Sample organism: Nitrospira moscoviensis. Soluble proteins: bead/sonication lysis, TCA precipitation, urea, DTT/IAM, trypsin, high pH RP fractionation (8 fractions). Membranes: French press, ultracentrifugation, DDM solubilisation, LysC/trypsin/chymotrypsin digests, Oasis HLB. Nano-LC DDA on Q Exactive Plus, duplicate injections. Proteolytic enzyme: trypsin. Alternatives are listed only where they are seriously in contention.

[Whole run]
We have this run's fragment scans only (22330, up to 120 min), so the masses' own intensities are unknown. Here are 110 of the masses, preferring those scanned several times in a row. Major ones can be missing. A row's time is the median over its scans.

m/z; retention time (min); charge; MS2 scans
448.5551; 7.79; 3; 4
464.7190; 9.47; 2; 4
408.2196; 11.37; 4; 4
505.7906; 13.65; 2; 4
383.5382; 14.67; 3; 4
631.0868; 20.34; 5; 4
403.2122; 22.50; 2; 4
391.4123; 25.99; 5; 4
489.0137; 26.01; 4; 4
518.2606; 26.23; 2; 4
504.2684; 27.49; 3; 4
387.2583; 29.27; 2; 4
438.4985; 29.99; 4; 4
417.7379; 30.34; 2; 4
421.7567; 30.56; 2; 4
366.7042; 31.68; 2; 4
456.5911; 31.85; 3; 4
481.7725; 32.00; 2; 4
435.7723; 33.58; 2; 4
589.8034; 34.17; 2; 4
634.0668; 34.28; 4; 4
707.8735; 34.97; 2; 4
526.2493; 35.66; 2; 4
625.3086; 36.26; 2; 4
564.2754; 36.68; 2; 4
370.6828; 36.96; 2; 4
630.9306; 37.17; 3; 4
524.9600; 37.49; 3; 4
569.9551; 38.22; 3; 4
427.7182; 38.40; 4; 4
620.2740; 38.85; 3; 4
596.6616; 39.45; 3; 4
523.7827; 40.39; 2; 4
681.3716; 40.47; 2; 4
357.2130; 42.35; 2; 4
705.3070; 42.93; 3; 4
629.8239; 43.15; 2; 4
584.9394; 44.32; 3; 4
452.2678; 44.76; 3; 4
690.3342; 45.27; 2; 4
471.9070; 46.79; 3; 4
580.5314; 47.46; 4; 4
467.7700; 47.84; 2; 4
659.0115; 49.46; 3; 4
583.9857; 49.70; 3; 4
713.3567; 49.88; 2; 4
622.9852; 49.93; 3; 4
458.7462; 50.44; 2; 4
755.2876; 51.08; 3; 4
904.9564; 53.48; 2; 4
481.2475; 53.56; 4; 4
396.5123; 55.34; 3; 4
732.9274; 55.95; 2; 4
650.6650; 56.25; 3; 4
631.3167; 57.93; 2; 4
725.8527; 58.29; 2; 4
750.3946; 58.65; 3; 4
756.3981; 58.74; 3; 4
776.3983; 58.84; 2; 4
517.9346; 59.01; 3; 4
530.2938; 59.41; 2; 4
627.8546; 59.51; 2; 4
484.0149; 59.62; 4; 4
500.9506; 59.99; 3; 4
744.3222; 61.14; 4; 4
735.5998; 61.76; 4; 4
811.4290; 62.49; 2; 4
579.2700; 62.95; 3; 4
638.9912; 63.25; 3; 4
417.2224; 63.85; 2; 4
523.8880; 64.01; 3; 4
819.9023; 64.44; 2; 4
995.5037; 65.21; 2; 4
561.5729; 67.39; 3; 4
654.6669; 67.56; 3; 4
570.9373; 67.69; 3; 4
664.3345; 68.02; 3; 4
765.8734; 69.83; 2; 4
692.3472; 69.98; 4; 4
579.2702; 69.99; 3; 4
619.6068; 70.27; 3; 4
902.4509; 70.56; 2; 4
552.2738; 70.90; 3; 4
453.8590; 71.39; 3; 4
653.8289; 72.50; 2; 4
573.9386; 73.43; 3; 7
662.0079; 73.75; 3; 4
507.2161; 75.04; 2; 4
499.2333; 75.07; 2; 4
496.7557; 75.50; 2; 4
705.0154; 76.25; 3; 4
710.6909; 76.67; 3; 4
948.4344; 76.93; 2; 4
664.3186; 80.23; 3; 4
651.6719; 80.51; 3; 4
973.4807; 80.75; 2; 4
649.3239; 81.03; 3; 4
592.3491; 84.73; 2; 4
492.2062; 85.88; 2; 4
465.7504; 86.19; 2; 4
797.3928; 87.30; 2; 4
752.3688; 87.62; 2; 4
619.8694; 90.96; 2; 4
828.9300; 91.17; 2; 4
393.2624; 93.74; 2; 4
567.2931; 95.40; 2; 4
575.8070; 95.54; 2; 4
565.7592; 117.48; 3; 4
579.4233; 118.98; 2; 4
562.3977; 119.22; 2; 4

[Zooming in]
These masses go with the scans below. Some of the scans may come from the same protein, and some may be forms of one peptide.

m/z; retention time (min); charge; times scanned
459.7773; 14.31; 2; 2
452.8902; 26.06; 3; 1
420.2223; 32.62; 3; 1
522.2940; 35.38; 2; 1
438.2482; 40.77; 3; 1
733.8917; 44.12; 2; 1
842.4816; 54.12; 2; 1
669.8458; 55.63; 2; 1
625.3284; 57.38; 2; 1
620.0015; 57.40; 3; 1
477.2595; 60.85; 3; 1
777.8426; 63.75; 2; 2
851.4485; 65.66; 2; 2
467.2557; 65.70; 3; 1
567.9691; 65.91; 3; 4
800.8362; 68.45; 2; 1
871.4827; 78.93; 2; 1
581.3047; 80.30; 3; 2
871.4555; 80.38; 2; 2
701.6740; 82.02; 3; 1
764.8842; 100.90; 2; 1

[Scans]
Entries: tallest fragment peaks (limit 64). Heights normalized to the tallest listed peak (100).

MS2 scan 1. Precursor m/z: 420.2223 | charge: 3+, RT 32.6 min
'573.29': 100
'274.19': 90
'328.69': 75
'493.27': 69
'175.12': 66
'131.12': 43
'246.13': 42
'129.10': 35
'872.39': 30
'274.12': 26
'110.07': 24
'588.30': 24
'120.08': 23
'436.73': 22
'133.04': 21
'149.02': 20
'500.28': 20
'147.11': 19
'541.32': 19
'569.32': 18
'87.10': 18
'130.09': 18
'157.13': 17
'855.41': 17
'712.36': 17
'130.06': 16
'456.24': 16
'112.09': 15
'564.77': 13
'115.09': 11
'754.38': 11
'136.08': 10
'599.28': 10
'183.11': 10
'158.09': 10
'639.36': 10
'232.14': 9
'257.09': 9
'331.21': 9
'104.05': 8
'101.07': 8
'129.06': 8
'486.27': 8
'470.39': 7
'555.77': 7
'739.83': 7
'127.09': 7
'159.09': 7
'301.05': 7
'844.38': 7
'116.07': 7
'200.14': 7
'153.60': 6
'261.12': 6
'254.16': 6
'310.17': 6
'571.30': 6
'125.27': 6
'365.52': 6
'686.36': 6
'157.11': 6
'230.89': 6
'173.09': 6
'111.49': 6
Ranked matches:
1) IC[Carbamidomethyl]LTDRPEVR, secure
From: DNA polymerase III subunit alpha (dnaE, A0A0K2GC83)
Fragment ions: 112.09 (R-NH3 immonium); 133.04 (C(cam) immonium); 157.11 (y1-H2O); 158.09 (y1-NH3); 175.12 (y1); 246.13 (a2); 254.16 (internal-RP); 274.12 (b2); 274.19 (y2); 328.69 (y5^2+); 436.73 (y7^2+); 493.27 (y8^2+); 500.28 (y4); 564.77 (y9-NH3^2+); 573.29 (y9^2+); 639.36 (y5-NH3); 754.38 (y6-NH3)

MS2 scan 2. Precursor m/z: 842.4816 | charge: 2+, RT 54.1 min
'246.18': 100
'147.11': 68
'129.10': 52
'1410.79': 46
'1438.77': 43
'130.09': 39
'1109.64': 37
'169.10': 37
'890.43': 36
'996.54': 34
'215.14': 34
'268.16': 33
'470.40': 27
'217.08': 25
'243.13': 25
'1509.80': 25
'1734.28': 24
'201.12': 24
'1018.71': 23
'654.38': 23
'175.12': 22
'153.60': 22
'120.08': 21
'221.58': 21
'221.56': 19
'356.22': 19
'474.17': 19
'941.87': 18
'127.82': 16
Ranked matches:
1) EILAARPGSTIISEVK, probable
From: Bifunctional Phosphomannomutase/phosphoglucomutase (manB, A0A0K2GFY5)
Fragment ions: 129.10 (y1-H2O); 130.09 (y1-NH3); 147.11 (y1); 201.12 (internal-IS); 215.14 (a2); 217.08 (internal-SE); 243.13 (b2); 246.18 (y2); 356.22 (b3); 654.38 (b6); 996.54 (b10); 1109.64 (b11); 1410.79 (a14); 1438.77 (b14)

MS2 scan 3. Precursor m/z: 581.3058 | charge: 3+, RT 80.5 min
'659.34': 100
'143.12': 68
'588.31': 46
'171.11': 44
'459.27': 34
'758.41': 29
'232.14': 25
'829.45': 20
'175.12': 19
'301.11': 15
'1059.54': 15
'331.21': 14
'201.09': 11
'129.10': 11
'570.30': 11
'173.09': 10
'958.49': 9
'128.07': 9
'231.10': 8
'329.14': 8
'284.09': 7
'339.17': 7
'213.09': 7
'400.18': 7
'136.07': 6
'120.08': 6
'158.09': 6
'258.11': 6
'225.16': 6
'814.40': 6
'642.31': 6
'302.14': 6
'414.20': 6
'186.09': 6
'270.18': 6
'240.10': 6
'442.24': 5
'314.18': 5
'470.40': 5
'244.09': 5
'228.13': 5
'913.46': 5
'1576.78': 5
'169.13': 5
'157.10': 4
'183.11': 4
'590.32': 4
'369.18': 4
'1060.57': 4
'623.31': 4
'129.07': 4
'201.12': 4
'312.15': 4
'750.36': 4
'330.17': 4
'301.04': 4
Ranked matches:
1) GIVGQDLTEAVAEQVGR, secure
From: Bifunctional Phosphomannomutase/phosphoglucomutase (manB, A0A0K2GFY5)
Fragment ions: 129.10 (internal-VG-CO); 143.12 (a2); 157.10 (internal-VG); 158.09 (y1-NH3); 171.11 (b2); 173.09 (internal-EA-CO); 175.12 (y1); 186.09 (internal-GQ); 201.09 (internal-EA); 213.09 (internal-TE-H2O); 228.13 (internal-QV); 231.10 (internal-TE); 232.14 (y2); 240.10 (internal-EQ-H2O); 244.09 (internal-QD); 258.11 (internal-EQ); 270.18 (b3); 301.11 (internal-GQD); 302.14 (internal-TEA); 314.18 (y3-NH3); 329.14 (internal-AEQ); 331.21 (y3); 400.18 (internal-VGQD); 414.20 (internal-GQDL); 442.24 (y4-NH3); 459.27 (y4); 588.31 (y5); 642.31 (y6-NH3); 659.34 (y6); 758.41 (y7); 829.45 (y8); 913.46 (b9); 958.49 (y9); 1059.54 (y10)

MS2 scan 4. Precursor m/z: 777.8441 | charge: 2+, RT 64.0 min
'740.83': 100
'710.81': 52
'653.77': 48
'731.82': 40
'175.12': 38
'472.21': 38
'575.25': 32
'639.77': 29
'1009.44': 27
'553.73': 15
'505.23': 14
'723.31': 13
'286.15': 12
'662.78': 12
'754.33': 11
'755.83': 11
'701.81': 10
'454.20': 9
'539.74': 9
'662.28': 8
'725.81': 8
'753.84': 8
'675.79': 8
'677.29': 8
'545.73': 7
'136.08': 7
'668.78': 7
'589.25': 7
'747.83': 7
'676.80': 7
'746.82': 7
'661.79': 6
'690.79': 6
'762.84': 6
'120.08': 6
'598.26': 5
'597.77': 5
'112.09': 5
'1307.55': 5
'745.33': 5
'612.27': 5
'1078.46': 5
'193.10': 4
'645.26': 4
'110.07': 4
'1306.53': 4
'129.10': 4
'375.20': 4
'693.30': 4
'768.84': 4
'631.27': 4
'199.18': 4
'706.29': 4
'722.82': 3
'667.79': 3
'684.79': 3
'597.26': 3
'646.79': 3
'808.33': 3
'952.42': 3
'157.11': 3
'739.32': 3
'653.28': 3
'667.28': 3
Ranked matches: unknown

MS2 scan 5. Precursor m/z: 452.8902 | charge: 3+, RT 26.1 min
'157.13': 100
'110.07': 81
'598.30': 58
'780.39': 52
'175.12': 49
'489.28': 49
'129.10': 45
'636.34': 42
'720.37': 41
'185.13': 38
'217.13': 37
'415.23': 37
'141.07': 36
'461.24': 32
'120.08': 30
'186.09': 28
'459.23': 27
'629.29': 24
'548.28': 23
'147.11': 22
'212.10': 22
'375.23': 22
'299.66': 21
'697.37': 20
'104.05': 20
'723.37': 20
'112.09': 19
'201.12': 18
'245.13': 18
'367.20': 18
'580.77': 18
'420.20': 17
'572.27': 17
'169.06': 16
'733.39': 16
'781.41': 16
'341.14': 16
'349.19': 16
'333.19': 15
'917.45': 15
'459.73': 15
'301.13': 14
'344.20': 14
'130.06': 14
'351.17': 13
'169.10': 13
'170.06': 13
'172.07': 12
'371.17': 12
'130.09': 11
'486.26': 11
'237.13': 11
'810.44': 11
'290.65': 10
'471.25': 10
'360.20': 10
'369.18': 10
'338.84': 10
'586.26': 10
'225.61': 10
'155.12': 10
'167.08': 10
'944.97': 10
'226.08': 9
Ranked matches:
1) VPNEHGSFNSLR, secure
From: CBM20 domain-containing protein (NITMOv2_3879, A0A0K2GH50)
Fragment ions: 110.07 (H immonium); 112.09 (R-NH3 immonium); 120.08 (F immonium); 175.12 (y1); 341.14 (internal-PNE); 375.23 (y3); 459.23 (y8^2+); 489.28 (y4); 580.77 (y10^2+); 629.29 (y11^2+); 636.34 (y5); 723.37 (y6); 780.39 (y7); 917.45 (y8)
Probably mixed in: ANEVMLVHTQGR/3 at m/z 452.23, with 186.09 (b2); 360.20 (y3); 461.24 (y4); 598.30 (y5); 697.37 (y6)

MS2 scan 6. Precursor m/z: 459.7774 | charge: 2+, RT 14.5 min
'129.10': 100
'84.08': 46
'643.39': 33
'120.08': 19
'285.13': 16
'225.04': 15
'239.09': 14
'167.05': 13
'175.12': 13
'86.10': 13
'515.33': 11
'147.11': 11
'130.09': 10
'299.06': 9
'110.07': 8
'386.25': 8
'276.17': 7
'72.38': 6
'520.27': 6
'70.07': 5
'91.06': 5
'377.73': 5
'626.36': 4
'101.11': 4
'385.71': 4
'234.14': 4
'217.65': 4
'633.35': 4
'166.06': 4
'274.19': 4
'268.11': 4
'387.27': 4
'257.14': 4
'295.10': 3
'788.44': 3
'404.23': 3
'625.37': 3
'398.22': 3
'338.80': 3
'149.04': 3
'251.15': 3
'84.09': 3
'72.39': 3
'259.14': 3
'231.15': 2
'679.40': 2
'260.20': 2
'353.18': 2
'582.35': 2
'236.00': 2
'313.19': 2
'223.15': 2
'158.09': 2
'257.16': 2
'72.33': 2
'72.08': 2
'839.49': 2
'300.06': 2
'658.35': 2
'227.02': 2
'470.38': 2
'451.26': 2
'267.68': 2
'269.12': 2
Ranked matches:
1) FKQQLVR, secure
From: CBS domain-containing protein (NITMOv2_1283, A0A0K2G9R5)
Fragment ions: 72.08 (V immonium); 84.08 (K-NH3 immonium); 86.10 (L/I immonium); 101.11 (K immonium); 120.08 (F immonium); 158.09 (y1-NH3); 175.12 (y1); 257.16 (y2-NH3); 259.14 (b2-NH3); 274.19 (y2); 276.17 (b2); 377.73 (y6-NH3^2+); 386.25 (y6^2+); 387.27 (y3); 404.23 (b3); 451.26 (precursor-NH3^2+); 515.33 (y4); 626.36 (y5-NH3); 643.39 (y5)

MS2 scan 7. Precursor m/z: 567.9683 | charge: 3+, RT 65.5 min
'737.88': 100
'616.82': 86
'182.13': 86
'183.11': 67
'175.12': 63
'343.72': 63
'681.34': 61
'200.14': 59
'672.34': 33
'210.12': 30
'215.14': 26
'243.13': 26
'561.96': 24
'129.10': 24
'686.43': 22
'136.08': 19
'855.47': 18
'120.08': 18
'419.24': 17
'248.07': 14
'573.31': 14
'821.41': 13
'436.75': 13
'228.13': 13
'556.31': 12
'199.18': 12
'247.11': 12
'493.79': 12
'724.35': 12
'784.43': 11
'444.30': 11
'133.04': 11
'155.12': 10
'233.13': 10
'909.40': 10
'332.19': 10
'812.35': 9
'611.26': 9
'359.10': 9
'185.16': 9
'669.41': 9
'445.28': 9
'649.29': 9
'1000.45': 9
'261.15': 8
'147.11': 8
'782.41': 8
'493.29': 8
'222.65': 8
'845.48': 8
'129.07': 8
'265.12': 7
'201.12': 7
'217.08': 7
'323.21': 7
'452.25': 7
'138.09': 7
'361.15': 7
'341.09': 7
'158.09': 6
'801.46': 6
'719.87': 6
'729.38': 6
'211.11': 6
Ranked matches:
1) QVLESC[Carbamidomethyl]LADLELRR, secure
From: CBS domain-containing protein (NITMOv2_1283, A0A0K2G9R5)
Fragment ions: 133.04 (C(cam) immonium); 158.09 (y1-NH3); 175.12 (y1); 200.14 (a2); 210.12 (b2-H2O); 211.11 (b2-NH3); 215.14 (internal-LE-CO); 217.08 (internal-ES); 222.65 (y3^2+); 228.13 (b2); 243.13 (internal-LE); 248.07 (internal-SC[Carbamidomethyl]); 323.21 (b3-H2O); 343.72 (y5^2+); 361.15 (internal-SC[Carbamidomethyl]L); 436.75 (y7^2+); 444.30 (y3); 452.25 (b4-H2O); 493.29 (y8^2+); 561.96 (precursor-H2O^3+); 573.31 (y9^2+); 616.82 (y10^2+); 669.41 (y5-NH3); 672.34 (y11-H2O^2+); 681.34 (y11^2+); 686.43 (y5); 729.38 (y12-NH3^2+); 737.88 (y12^2+); 784.43 (y6-NH3); 801.46 (y6); 855.47 (y7-NH3)

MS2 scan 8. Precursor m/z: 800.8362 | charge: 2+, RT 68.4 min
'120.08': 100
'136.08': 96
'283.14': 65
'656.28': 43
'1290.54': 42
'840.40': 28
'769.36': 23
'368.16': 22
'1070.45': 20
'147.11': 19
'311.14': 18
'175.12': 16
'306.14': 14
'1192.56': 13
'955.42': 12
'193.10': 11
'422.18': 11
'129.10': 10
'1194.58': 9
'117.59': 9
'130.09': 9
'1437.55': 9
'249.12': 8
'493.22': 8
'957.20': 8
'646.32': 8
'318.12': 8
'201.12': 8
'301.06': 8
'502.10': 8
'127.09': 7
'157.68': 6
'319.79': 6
Ranked matches:
1) YFGYDDAIYASC[Carbamidomethyl]R, secure
From: Bifunctional Phosphomannomutase/phosphoglucomutase (manB, A0A0K2GFY5)
Fragment ions: 120.08 (F immonium); 136.08 (Y immonium); 175.12 (y1); 283.14 (a2); 311.14 (b2); 318.12 (y2-NH3); 368.16 (b3); 422.18 (y3); 493.22 (y4); 656.28 (y5); 769.36 (y6); 840.40 (y7); 955.42 (y8); 1070.45 (y9); 1290.54 (y11)

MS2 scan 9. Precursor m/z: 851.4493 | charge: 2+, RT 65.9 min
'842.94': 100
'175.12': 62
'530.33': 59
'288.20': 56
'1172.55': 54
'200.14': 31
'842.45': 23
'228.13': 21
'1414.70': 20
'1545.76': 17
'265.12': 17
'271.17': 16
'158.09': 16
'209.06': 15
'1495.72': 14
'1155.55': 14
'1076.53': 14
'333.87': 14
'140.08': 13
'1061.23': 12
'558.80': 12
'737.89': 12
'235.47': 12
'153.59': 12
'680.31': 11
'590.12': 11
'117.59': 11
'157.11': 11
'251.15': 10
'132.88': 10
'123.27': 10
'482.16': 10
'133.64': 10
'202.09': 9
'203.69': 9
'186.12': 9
Ranked matches:
1) RQVLESC[Carbamidomethyl]LADLELR, probable
From: CBS domain-containing protein (NITMOv2_1283, A0A0K2G9R5)
Fragment ions: 157.11 (y1-H2O); 158.09 (y1-NH3); 175.12 (y1); 200.14 (internal-QV-CO); 228.13 (internal-QV); 271.17 (y2-NH3); 288.20 (y2); 530.33 (y4); 842.45 (precursor-H2O^2+); 842.94 (precursor-NH3^2+); 1076.53 (y9); 1155.55 (b10-NH3); 1414.70 (b12)

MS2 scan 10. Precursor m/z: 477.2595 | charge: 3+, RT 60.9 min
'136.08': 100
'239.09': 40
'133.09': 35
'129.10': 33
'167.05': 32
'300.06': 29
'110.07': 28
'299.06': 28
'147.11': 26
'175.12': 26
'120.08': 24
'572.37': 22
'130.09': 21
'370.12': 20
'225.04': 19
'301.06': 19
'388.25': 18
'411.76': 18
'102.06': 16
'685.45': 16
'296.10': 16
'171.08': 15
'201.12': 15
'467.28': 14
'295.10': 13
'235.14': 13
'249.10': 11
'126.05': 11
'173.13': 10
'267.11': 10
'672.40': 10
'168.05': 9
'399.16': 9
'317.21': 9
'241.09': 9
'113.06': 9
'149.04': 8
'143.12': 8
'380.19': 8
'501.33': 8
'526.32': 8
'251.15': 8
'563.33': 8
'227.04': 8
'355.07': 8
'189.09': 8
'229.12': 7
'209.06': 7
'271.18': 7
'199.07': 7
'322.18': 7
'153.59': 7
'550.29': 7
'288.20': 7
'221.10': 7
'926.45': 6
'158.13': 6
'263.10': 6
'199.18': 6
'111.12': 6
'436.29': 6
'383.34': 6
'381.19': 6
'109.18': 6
Ranked matches:
1) ESYVEHLAIAGLK, secure
From: DNA polymerase III subunit alpha (dnaE, A0A0K2GC83)
Fragment ions: 102.06 (a1); 110.07 (H immonium); 129.10 (y1-H2O); 130.09 (y1-NH3); 136.08 (Y immonium); 147.11 (y1); 189.09 (a2); 199.07 (b2-H2O); 317.21 (y3); 388.25 (y4); 411.76 (y8^2+); 467.28 (y9-H2O^2+); 501.33 (y5); 572.37 (y6); 685.45 (y7)

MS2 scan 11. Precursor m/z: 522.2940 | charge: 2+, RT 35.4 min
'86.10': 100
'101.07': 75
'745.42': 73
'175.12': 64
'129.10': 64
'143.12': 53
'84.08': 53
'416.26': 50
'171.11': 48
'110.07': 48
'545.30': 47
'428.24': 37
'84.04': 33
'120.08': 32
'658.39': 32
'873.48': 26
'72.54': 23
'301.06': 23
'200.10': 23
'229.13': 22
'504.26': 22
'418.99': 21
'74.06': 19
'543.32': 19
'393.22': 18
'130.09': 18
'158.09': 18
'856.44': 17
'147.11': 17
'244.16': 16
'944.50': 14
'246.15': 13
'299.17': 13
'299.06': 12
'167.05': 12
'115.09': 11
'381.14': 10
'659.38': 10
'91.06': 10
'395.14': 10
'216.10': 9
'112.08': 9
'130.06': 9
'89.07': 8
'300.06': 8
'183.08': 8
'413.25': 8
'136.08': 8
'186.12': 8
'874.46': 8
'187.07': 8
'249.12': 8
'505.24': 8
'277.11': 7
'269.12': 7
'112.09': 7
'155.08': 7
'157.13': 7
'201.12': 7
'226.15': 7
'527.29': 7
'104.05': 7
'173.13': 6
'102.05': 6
Ranked matches:
1) VAQSLEGLAR, secure
From: DNA polymerase III subunit alpha (dnaE, A0A0K2GC83)
Fragment ions: 84.04 (E-H2O immonium); 86.10 (L/I immonium); 101.07 (Q immonium); 102.05 (E immonium); 112.09 (R-NH3 immonium); 143.12 (a2); 158.09 (y1-NH3); 171.11 (b2); 173.13 (internal-SL-CO); 175.12 (y1); 187.07 (internal-EG); 200.10 (internal-AQ); 201.12 (internal-SL); 216.10 (internal-QS); 229.13 (y2-NH3); 246.15 (y2); 299.17 (b3); 416.26 (y4); 428.24 (y8-H2O^2+); 527.29 (y5-H2O); 545.30 (y5); 658.39 (y6); 745.42 (y7); 856.44 (y8-NH3); 873.48 (y8); 944.50 (y9)

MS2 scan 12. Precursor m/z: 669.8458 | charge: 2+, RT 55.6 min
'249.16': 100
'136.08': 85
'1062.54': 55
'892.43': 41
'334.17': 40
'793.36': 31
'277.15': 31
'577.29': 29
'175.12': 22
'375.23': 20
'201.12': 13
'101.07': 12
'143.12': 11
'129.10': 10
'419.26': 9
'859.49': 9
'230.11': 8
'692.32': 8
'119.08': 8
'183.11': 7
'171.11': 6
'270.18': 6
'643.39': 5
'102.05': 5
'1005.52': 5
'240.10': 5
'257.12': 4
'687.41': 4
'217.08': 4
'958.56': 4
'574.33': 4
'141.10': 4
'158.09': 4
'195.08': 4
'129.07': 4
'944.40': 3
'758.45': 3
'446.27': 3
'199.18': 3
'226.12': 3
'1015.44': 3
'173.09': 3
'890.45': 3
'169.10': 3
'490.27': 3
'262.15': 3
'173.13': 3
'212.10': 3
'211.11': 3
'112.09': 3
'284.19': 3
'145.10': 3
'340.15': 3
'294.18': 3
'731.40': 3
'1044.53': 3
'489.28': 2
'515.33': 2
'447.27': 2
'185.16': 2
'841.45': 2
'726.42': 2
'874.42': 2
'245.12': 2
Ranked matches:
1) YIGIVTDSDLSR, secure
From: CBS domain-containing protein (NITMOv2_1283, A0A0K2G9R5)
Fragment ions: 112.09 (R-NH3 immonium); 136.08 (Y immonium); 143.12 (internal-IG-CO); 158.09 (y1-NH3); 171.11 (internal-IG); 173.13 (internal-VT-CO); 175.12 (y1); 183.11 (internal-VT-H2O); 201.12 (internal-VT); 217.08 (internal-TD); 245.12 (y2-NH3); 249.16 (a2); 262.15 (y2); 270.18 (internal-GIV); 277.15 (b2); 284.19 (internal-IGI); 334.17 (b3); 375.23 (y3); 577.29 (y5); 692.32 (y6); 793.36 (y7); 874.42 (y8-H2O); 892.43 (y8); 1005.52 (y9); 1044.53 (y10-H2O); 1062.54 (y10)

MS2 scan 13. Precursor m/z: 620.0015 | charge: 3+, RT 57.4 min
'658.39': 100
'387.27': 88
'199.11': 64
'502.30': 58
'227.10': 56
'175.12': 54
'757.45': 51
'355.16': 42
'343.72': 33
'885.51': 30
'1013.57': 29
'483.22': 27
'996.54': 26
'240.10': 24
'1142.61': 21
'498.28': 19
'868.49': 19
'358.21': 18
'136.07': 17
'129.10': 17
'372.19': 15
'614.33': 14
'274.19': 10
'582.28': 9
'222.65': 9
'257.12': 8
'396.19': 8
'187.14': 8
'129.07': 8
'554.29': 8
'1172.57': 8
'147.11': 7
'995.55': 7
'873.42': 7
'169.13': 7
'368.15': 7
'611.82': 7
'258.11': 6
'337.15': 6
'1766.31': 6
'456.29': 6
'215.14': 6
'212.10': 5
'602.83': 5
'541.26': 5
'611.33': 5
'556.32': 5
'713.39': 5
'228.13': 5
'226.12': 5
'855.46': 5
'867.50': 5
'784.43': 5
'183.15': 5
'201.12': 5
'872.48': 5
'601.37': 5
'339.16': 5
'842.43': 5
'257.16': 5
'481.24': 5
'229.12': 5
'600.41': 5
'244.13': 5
Compared with scan 7, the neutral mass is about 156.10 Da heavier. Recurring here: scan 7's y1, y3^2+ and y5^2+.
Ranked matches:
1) RQVLESC[Carbamidomethyl]LADLELRR, probable
From: CBS domain-containing protein (NITMOv2_1283, A0A0K2G9R5)
Fragment ions: 175.12 (y1); 222.65 (y3^2+); 343.72 (y5^2+); 556.32 (y4-NH3); 614.33 (precursor-NH3^3+); 713.39 (b6); 784.43 (y6-NH3); 842.43 (b14^2+); 855.46 (y7-NH3); 872.48 (y7); 873.42 (b7); 1172.57 (b10)

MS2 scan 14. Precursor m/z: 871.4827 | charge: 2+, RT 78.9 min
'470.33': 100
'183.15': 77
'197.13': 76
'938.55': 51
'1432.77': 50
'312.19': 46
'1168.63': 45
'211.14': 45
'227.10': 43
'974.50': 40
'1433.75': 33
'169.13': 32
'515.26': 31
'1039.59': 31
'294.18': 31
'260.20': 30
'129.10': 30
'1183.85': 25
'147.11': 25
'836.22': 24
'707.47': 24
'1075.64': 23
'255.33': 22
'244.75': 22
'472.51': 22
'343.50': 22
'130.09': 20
Ranked matches:
1) VPITYETPELEPILK, secure
From: DNA polymerase III subunit alpha (dnaE, A0A0K2GC83)
Fragment ions: 129.10 (y1-H2O); 130.09 (y1-NH3); 147.11 (y1); 169.13 (a2); 183.15 (internal-PI-CO); 197.13 (b2); 211.14 (internal-PI); 227.10 (internal-PE); 260.20 (y2); 294.18 (internal-PIT-H2O); 312.19 (internal-PIT); 470.33 (y4); 938.55 (y8); 1039.59 (y9); 1168.63 (y10); 1432.77 (y12)

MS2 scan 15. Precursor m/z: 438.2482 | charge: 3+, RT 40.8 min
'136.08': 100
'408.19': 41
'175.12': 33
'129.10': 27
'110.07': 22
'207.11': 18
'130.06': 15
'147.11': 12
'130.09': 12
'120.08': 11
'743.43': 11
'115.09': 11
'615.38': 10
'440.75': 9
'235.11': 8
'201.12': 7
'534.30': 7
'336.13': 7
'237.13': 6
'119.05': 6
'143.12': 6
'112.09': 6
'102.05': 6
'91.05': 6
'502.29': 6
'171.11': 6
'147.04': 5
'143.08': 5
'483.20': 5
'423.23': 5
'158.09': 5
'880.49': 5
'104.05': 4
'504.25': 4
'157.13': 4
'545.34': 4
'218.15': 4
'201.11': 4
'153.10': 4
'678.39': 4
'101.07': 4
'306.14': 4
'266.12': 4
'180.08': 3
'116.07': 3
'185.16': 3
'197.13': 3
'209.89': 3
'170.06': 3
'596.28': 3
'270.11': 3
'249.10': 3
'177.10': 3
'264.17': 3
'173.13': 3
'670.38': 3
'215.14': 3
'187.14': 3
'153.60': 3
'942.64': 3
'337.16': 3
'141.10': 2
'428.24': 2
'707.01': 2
Ranked matches:
1) YAVVHQIVIDR, secure
From: 3-oxoacyl-(Acyl-carrier-protein) reductase (fabG, A0A0K2GC46)
Fragment ions: 101.07 (Q immonium); 110.07 (H immonium); 112.09 (R-NH3 immonium); 136.08 (Y immonium); 143.12 (internal-AV-CO); 158.09 (y1-NH3); 171.11 (internal-AV); 175.12 (y1); 207.11 (a2); 235.11 (b2); 237.13 (internal-VH); 440.75 (y7^2+); 502.29 (y4); 615.38 (y5); 743.43 (y6); 880.49 (y7)

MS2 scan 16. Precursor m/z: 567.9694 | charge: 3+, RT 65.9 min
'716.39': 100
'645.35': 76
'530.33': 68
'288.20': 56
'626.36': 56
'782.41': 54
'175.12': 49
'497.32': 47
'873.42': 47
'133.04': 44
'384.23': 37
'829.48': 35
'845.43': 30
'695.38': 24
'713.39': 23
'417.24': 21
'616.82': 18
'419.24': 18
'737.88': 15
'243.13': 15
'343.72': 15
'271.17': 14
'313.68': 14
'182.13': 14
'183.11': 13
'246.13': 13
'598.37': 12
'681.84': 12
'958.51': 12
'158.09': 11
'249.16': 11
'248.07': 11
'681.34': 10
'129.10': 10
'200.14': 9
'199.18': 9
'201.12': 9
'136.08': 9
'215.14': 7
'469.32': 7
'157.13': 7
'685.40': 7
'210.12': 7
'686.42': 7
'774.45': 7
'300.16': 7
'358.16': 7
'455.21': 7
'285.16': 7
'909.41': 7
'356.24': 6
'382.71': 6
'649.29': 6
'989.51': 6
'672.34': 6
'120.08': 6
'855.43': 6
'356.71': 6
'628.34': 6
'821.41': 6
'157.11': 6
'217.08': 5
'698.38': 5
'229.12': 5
The same neutral mass as scan 9, at another charge and at about the same time. Recurring here: that scan's y1, y2 and y4.
Ranked matches:
1) RQVLESC[Carbamidomethyl]LADLELR, secure
From: CBS domain-containing protein (NITMOv2_1283, A0A0K2G9R5)
Fragment ions: 133.04 (C(cam) immonium); 157.11 (y1-H2O); 158.09 (y1-NH3); 175.12 (y1); 201.12 (internal-DL-CO); 215.14 (internal-LE-CO); 217.08 (internal-ES); 229.12 (internal-DL); 243.13 (internal-LE); 248.07 (internal-SC[Carbamidomethyl]); 249.16 (b4^2+); 271.17 (y2-NH3); 285.16 (b2); 288.20 (y2); 300.16 (internal-LAD); 313.68 (b5^2+); 356.24 (a3); 358.16 (internal-DLE); 384.23 (b3); 417.24 (y3); 469.32 (a4); 497.32 (b4); 530.33 (y4); 598.37 (a5); 626.36 (b5); 645.35 (y5); 685.40 (a6); 695.38 (b6-H2O); 698.38 (y6-H2O); 713.39 (b6); 716.39 (y6); 829.48 (y7); 845.43 (a7); 873.42 (b7); 989.51 (y8)

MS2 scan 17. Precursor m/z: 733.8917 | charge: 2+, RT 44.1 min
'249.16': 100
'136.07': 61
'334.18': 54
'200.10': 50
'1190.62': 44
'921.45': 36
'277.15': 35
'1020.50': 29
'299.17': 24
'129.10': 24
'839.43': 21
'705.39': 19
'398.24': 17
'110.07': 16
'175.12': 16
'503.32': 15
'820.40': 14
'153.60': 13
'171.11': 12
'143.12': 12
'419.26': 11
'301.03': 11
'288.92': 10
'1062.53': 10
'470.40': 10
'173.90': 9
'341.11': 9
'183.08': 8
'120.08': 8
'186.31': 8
Compared with scan 12, the neutral mass is about 128.09 Da heavier. The peaks in common include scan 12's b2 and b3. Moved by the same mass: scan 12's y3 to 503.32 (y4 here), y5 to 705.39 (y6 here), y6 to 820.40 (y7 here), y7 to 921.45 (y8 here), y8 to 1020.50 (y9 here).
Ranked matches:
1) YIGIVTDSDLSRK, probable
From: CBS domain-containing protein (NITMOv2_1283, A0A0K2G9R5)
Fragment ions: 129.10 (y1-H2O); 136.07 (Y immonium); 143.12 (internal-IG-CO); 171.11 (internal-IG); 249.16 (a2); 277.15 (b2); 334.18 (b3); 503.32 (y4); 705.39 (y6); 820.40 (y7); 921.45 (y8); 1020.50 (y9); 1190.62 (y11)

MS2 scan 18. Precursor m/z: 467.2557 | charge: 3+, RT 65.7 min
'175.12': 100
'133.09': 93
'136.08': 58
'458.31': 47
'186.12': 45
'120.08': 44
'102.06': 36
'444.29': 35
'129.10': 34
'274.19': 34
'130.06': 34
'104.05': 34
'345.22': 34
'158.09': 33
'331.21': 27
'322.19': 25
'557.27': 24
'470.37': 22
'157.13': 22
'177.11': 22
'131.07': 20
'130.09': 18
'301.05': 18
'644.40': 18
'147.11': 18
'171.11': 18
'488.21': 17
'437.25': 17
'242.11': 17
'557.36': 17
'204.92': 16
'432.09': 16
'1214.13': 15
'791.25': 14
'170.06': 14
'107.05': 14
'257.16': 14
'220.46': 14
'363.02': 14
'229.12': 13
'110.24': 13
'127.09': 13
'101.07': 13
Ranked matches:
1) NVGEGAVESVLAVR, probable
From: DNA polymerase III subunit alpha (dnaE, A0A0K2GC83)
Fragment ions: 102.06 (E immonium); 158.09 (y1-NH3); 175.12 (y1); 186.12 (a2); 257.16 (y2-NH3); 274.19 (y2); 345.22 (y3); 458.31 (y4); 557.36 (y5); 644.40 (y6)

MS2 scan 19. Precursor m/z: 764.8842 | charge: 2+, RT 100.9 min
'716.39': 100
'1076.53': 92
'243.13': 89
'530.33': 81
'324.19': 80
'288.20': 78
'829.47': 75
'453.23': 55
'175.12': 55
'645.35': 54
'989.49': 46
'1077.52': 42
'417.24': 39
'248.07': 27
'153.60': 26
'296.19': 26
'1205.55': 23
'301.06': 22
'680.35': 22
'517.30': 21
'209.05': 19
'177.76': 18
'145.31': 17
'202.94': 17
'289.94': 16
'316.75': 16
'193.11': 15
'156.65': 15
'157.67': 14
Against scan 9, the neutral mass is about 173.13 Da lighter. Recurring here: that scan's y1, y2, y4 and y9.
Ranked matches:
1) [Gln->pyro-Glu]-QVLESC[Carbamidomethyl]LADLELR, secure
From: CBS domain-containing protein (NITMOv2_1283, A0A0K2G9R5)
Fragment ions: 175.12 (y1); 243.13 (internal-LE); 248.07 (internal-SC[Carbamidomethyl]); 288.20 (y2); 296.19 (a3); 324.19 (b3); 417.24 (y3); 453.23 (b4); 530.33 (y4); 645.35 (y5); 716.39 (y6); 829.47 (y7); 1076.53 (y9)

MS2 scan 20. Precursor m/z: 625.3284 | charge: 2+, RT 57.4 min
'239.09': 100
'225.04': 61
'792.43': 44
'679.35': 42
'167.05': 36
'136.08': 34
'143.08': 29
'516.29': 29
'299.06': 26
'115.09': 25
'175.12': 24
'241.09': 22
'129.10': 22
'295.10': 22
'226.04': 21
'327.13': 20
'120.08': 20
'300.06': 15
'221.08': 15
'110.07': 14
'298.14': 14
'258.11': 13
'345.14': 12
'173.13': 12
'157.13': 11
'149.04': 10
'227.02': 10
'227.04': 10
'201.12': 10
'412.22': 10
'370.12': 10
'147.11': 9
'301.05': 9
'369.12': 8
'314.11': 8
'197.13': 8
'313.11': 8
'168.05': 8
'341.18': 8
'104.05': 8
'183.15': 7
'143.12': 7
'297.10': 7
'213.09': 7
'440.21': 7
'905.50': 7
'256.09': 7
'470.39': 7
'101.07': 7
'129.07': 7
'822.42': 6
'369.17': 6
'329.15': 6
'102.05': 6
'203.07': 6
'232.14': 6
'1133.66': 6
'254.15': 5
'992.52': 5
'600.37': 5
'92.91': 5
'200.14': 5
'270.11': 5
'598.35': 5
Ranked matches:
1) AADSILYGLNGR, secure
From: Uncharacterized protein (NITMOv2_3176, A0A0K2GF38)
Fragment ions: 115.09 (a2); 136.08 (Y immonium); 143.08 (b2); 175.12 (y1); 232.14 (y2); 258.11 (b3); 327.13 (b4-H2O); 345.14 (b4); 440.21 (b5-H2O); 516.29 (y5); 679.35 (y6); 792.43 (y7)

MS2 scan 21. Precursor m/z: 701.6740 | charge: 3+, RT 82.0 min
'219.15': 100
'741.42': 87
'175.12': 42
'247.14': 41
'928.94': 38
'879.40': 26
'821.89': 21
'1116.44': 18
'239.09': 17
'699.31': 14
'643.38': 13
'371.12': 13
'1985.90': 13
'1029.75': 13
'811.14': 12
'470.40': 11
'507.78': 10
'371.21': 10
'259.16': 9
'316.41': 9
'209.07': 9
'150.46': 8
Ranked matches:
1) FVVN[Deamidated]GERWEEDPLNLER, favoured
From: CBM20 domain-containing protein (NITMOv2_3879, A0A0K2GH50), if the peptide is right
Fragment ions: 175.12 (y1); 219.15 (a2); 247.14 (b2); 371.21 (y6^2+); 741.42 (y6); 821.89 (y13^2+); 879.40 (y14^2+); 928.94 (y15^2+)

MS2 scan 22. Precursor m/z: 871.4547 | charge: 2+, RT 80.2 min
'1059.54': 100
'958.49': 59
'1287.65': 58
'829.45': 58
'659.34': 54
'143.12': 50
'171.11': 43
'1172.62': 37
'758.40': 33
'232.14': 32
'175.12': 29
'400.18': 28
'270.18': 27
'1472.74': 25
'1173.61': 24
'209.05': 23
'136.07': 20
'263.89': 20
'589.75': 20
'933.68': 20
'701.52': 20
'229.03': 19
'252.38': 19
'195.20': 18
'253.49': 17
Same neutral mass as scan 3, in a different charge state and at about the same time. The peaks in common include that scan's b2, b3, y1, y2, y6, y8, y9 and y10.
Ranked matches:
1) GIVGQDLTEAVAEQVGR, secure
From: Bifunctional Phosphomannomutase/phosphoglucomutase (manB, A0A0K2GFY5)
Fragment ions: 143.12 (a2); 171.11 (b2); 175.12 (y1); 232.14 (y2); 270.18 (b3); 400.18 (internal-VGQD); 659.34 (y6); 829.45 (y8); 958.49 (y9); 1059.54 (y10); 1172.62 (y11); 1287.65 (y12)

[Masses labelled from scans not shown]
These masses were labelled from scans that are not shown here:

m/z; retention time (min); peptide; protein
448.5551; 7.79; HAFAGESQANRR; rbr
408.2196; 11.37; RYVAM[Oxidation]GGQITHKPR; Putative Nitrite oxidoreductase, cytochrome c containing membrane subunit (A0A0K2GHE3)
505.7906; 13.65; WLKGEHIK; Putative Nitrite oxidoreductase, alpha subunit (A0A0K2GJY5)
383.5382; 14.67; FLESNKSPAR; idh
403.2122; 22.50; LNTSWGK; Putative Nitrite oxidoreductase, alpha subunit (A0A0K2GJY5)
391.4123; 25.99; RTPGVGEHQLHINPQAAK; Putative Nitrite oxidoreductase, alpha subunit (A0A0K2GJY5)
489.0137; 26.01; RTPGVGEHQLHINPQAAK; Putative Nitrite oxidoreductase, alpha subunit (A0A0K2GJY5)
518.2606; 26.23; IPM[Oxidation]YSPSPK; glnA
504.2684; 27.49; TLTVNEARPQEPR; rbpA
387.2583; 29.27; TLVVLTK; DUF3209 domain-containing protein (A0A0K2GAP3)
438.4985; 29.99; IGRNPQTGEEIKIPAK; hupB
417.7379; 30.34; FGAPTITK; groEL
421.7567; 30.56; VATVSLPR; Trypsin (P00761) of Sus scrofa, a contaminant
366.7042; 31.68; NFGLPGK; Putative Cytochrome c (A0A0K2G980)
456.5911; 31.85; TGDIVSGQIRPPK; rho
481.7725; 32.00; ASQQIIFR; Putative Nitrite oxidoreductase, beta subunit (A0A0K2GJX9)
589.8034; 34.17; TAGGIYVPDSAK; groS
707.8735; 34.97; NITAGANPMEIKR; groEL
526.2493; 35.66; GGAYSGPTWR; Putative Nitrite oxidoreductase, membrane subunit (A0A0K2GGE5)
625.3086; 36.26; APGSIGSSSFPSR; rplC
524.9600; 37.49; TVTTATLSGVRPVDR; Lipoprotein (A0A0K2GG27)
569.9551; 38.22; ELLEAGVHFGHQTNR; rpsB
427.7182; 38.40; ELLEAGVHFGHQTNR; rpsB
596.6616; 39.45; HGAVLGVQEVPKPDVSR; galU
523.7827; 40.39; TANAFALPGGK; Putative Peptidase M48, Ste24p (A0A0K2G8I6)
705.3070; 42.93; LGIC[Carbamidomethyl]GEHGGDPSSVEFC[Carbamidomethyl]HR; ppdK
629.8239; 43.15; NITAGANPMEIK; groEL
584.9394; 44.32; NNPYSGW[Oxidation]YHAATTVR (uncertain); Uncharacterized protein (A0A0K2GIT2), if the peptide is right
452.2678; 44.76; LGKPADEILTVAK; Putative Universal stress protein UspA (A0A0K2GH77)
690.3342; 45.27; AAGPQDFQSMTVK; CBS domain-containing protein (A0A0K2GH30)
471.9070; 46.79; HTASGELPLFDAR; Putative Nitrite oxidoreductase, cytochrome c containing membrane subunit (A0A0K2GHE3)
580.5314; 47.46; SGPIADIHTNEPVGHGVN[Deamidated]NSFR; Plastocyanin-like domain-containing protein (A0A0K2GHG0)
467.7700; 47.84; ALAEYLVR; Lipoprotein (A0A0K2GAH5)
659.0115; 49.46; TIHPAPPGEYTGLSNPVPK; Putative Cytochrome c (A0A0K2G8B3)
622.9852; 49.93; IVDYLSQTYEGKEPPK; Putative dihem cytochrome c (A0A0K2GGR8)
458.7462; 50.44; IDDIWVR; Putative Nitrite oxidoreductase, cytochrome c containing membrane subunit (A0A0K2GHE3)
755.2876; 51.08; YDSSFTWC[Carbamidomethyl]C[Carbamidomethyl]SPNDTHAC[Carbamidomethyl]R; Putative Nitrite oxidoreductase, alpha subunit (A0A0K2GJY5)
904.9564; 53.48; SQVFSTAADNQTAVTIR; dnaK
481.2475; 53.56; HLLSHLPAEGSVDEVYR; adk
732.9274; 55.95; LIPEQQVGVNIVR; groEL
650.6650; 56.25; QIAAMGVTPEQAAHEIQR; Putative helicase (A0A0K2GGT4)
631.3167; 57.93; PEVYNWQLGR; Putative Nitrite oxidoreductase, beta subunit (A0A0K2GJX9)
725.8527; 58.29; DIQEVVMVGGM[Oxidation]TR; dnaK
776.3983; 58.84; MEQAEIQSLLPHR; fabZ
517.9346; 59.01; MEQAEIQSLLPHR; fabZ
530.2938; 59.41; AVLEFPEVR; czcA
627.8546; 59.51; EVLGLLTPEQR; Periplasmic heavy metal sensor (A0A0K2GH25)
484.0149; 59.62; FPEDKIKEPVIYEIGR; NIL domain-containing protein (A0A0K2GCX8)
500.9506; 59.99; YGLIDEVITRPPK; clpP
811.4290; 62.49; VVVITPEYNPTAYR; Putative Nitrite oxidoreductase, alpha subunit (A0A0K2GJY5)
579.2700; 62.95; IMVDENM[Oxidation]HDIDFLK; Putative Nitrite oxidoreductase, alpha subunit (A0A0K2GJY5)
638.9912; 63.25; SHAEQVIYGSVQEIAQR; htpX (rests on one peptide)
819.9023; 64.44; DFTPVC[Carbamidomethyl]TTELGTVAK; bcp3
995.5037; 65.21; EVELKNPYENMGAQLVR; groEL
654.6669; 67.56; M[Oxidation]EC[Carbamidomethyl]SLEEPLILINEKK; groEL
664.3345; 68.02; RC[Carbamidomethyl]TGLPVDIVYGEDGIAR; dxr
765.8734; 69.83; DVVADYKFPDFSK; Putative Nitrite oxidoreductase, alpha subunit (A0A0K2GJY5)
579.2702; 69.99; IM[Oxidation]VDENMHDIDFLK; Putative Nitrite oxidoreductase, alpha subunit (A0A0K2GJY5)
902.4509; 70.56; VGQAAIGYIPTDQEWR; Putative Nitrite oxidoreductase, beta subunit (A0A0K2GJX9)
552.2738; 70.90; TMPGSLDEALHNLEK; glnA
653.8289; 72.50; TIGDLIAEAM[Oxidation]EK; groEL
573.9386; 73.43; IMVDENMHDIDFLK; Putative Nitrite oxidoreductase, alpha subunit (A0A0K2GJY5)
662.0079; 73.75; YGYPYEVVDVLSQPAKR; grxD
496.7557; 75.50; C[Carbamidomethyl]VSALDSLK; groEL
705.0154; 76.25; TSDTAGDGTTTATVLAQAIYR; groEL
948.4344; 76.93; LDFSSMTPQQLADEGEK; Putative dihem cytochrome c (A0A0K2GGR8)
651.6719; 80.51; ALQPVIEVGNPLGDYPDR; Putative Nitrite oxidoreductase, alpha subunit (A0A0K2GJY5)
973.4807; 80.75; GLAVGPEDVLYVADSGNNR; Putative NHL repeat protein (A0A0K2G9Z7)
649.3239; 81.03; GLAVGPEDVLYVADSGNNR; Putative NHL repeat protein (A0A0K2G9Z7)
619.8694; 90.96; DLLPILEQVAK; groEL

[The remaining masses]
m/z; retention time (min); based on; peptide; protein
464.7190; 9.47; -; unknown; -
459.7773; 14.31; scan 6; FKQQLVR; CBS domain-containing protein (A0A0K2G9R5)
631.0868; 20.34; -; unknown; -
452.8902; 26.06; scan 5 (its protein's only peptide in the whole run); VPNEHGSFNSLR; CBM20 domain-containing protein (A0A0K2GH50) (rests on one peptide)
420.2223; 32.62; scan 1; IC[Carbamidomethyl]LTDRPEVR; dnaE
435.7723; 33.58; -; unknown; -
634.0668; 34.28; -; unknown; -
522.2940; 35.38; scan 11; VAQSLEGLAR; dnaE
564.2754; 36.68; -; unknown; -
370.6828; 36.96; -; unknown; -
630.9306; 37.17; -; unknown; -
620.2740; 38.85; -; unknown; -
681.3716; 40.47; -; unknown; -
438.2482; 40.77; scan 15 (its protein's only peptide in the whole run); YAVVHQIVIDR; fabG (rests on one peptide)
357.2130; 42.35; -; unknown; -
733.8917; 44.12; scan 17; YIGIVTDSDLSRK; CBS domain-containing protein (A0A0K2G9R5)
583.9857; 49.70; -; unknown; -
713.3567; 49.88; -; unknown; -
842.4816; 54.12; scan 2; EILAARPGSTIISEVK; manB
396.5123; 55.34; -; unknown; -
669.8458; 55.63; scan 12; YIGIVTDSDLSR; CBS domain-containing protein (A0A0K2G9R5)
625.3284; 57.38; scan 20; AADSILYGLNGR; Uncharacterized protein (A0A0K2GF38)
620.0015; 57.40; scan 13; RQVLESC[Carbamidomethyl]LADLELRR; CBS domain-containing protein (A0A0K2G9R5)
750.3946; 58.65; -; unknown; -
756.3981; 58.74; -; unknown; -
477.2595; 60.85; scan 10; ESYVEHLAIAGLK; dnaE
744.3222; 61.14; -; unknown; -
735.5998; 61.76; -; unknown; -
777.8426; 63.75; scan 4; unknown; -
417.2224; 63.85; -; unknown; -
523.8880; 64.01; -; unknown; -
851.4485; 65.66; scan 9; RQVLESC[Carbamidomethyl]LADLELR; CBS domain-containing protein (A0A0K2G9R5)
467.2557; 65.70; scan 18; NVGEGAVESVLAVR; dnaE
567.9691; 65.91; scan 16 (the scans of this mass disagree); RQVLESC[Carbamidomethyl]LADLELR; CBS domain-containing protein (A0A0K2G9R5)
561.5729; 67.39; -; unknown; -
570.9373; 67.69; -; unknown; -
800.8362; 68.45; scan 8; YFGYDDAIYASC[Carbamidomethyl]R; manB
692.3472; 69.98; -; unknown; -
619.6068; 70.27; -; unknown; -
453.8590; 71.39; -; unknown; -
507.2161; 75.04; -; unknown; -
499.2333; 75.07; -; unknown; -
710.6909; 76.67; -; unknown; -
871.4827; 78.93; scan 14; VPITYETPELEPILK; dnaE
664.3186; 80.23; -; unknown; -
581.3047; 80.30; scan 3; GIVGQDLTEAVAEQVGR; manB
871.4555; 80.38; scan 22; GIVGQDLTEAVAEQVGR; manB
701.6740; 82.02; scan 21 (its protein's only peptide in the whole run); FVVN[Deamidated]GERWEEDPLNLER (uncertain); CBM20 domain-containing protein (A0A0K2GH50), if the peptide is right (rests on one peptide)
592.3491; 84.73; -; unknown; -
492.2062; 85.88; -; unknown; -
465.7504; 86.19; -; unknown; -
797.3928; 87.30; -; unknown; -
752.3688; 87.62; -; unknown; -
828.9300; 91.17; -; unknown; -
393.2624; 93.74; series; likely an ethoxylated polymer, in a series 44.026 Da apart in neutral mass; -
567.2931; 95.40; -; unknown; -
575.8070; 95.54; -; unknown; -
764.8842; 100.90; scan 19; [Gln->pyro-Glu]-QVLESC[Carbamidomethyl]LADLELR; CBS domain-containing protein (A0A0K2G9R5)
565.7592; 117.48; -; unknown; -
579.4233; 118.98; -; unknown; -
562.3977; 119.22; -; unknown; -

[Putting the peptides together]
- Scans 1, 10, 11, 14 and 18: 5 peptides of DNA polymerase III subunit alpha (dnaE, A0A0K2GC83). These scans cover residues 298-310, 501-510, 658-672, 833-846 and 1080-1089 of its 1153 residues.
- Scans 2, 3, 8 and 22: 3 peptides of Bifunctional Phosphomannomutase/phosphoglucomutase (manB, A0A0K2GFY5). These scans cover residues 11-27, 262-277 and 328-340 of its 477 residues.
- Scans 6, 7, 9, 12, 13, 16, 17 and 19: 7 peptides of CBS domain-containing protein (NITMOv2_1283, A0A0K2G9R5). These scans cover residues 50-56, 127-141 and 201-213 of its 283 residues.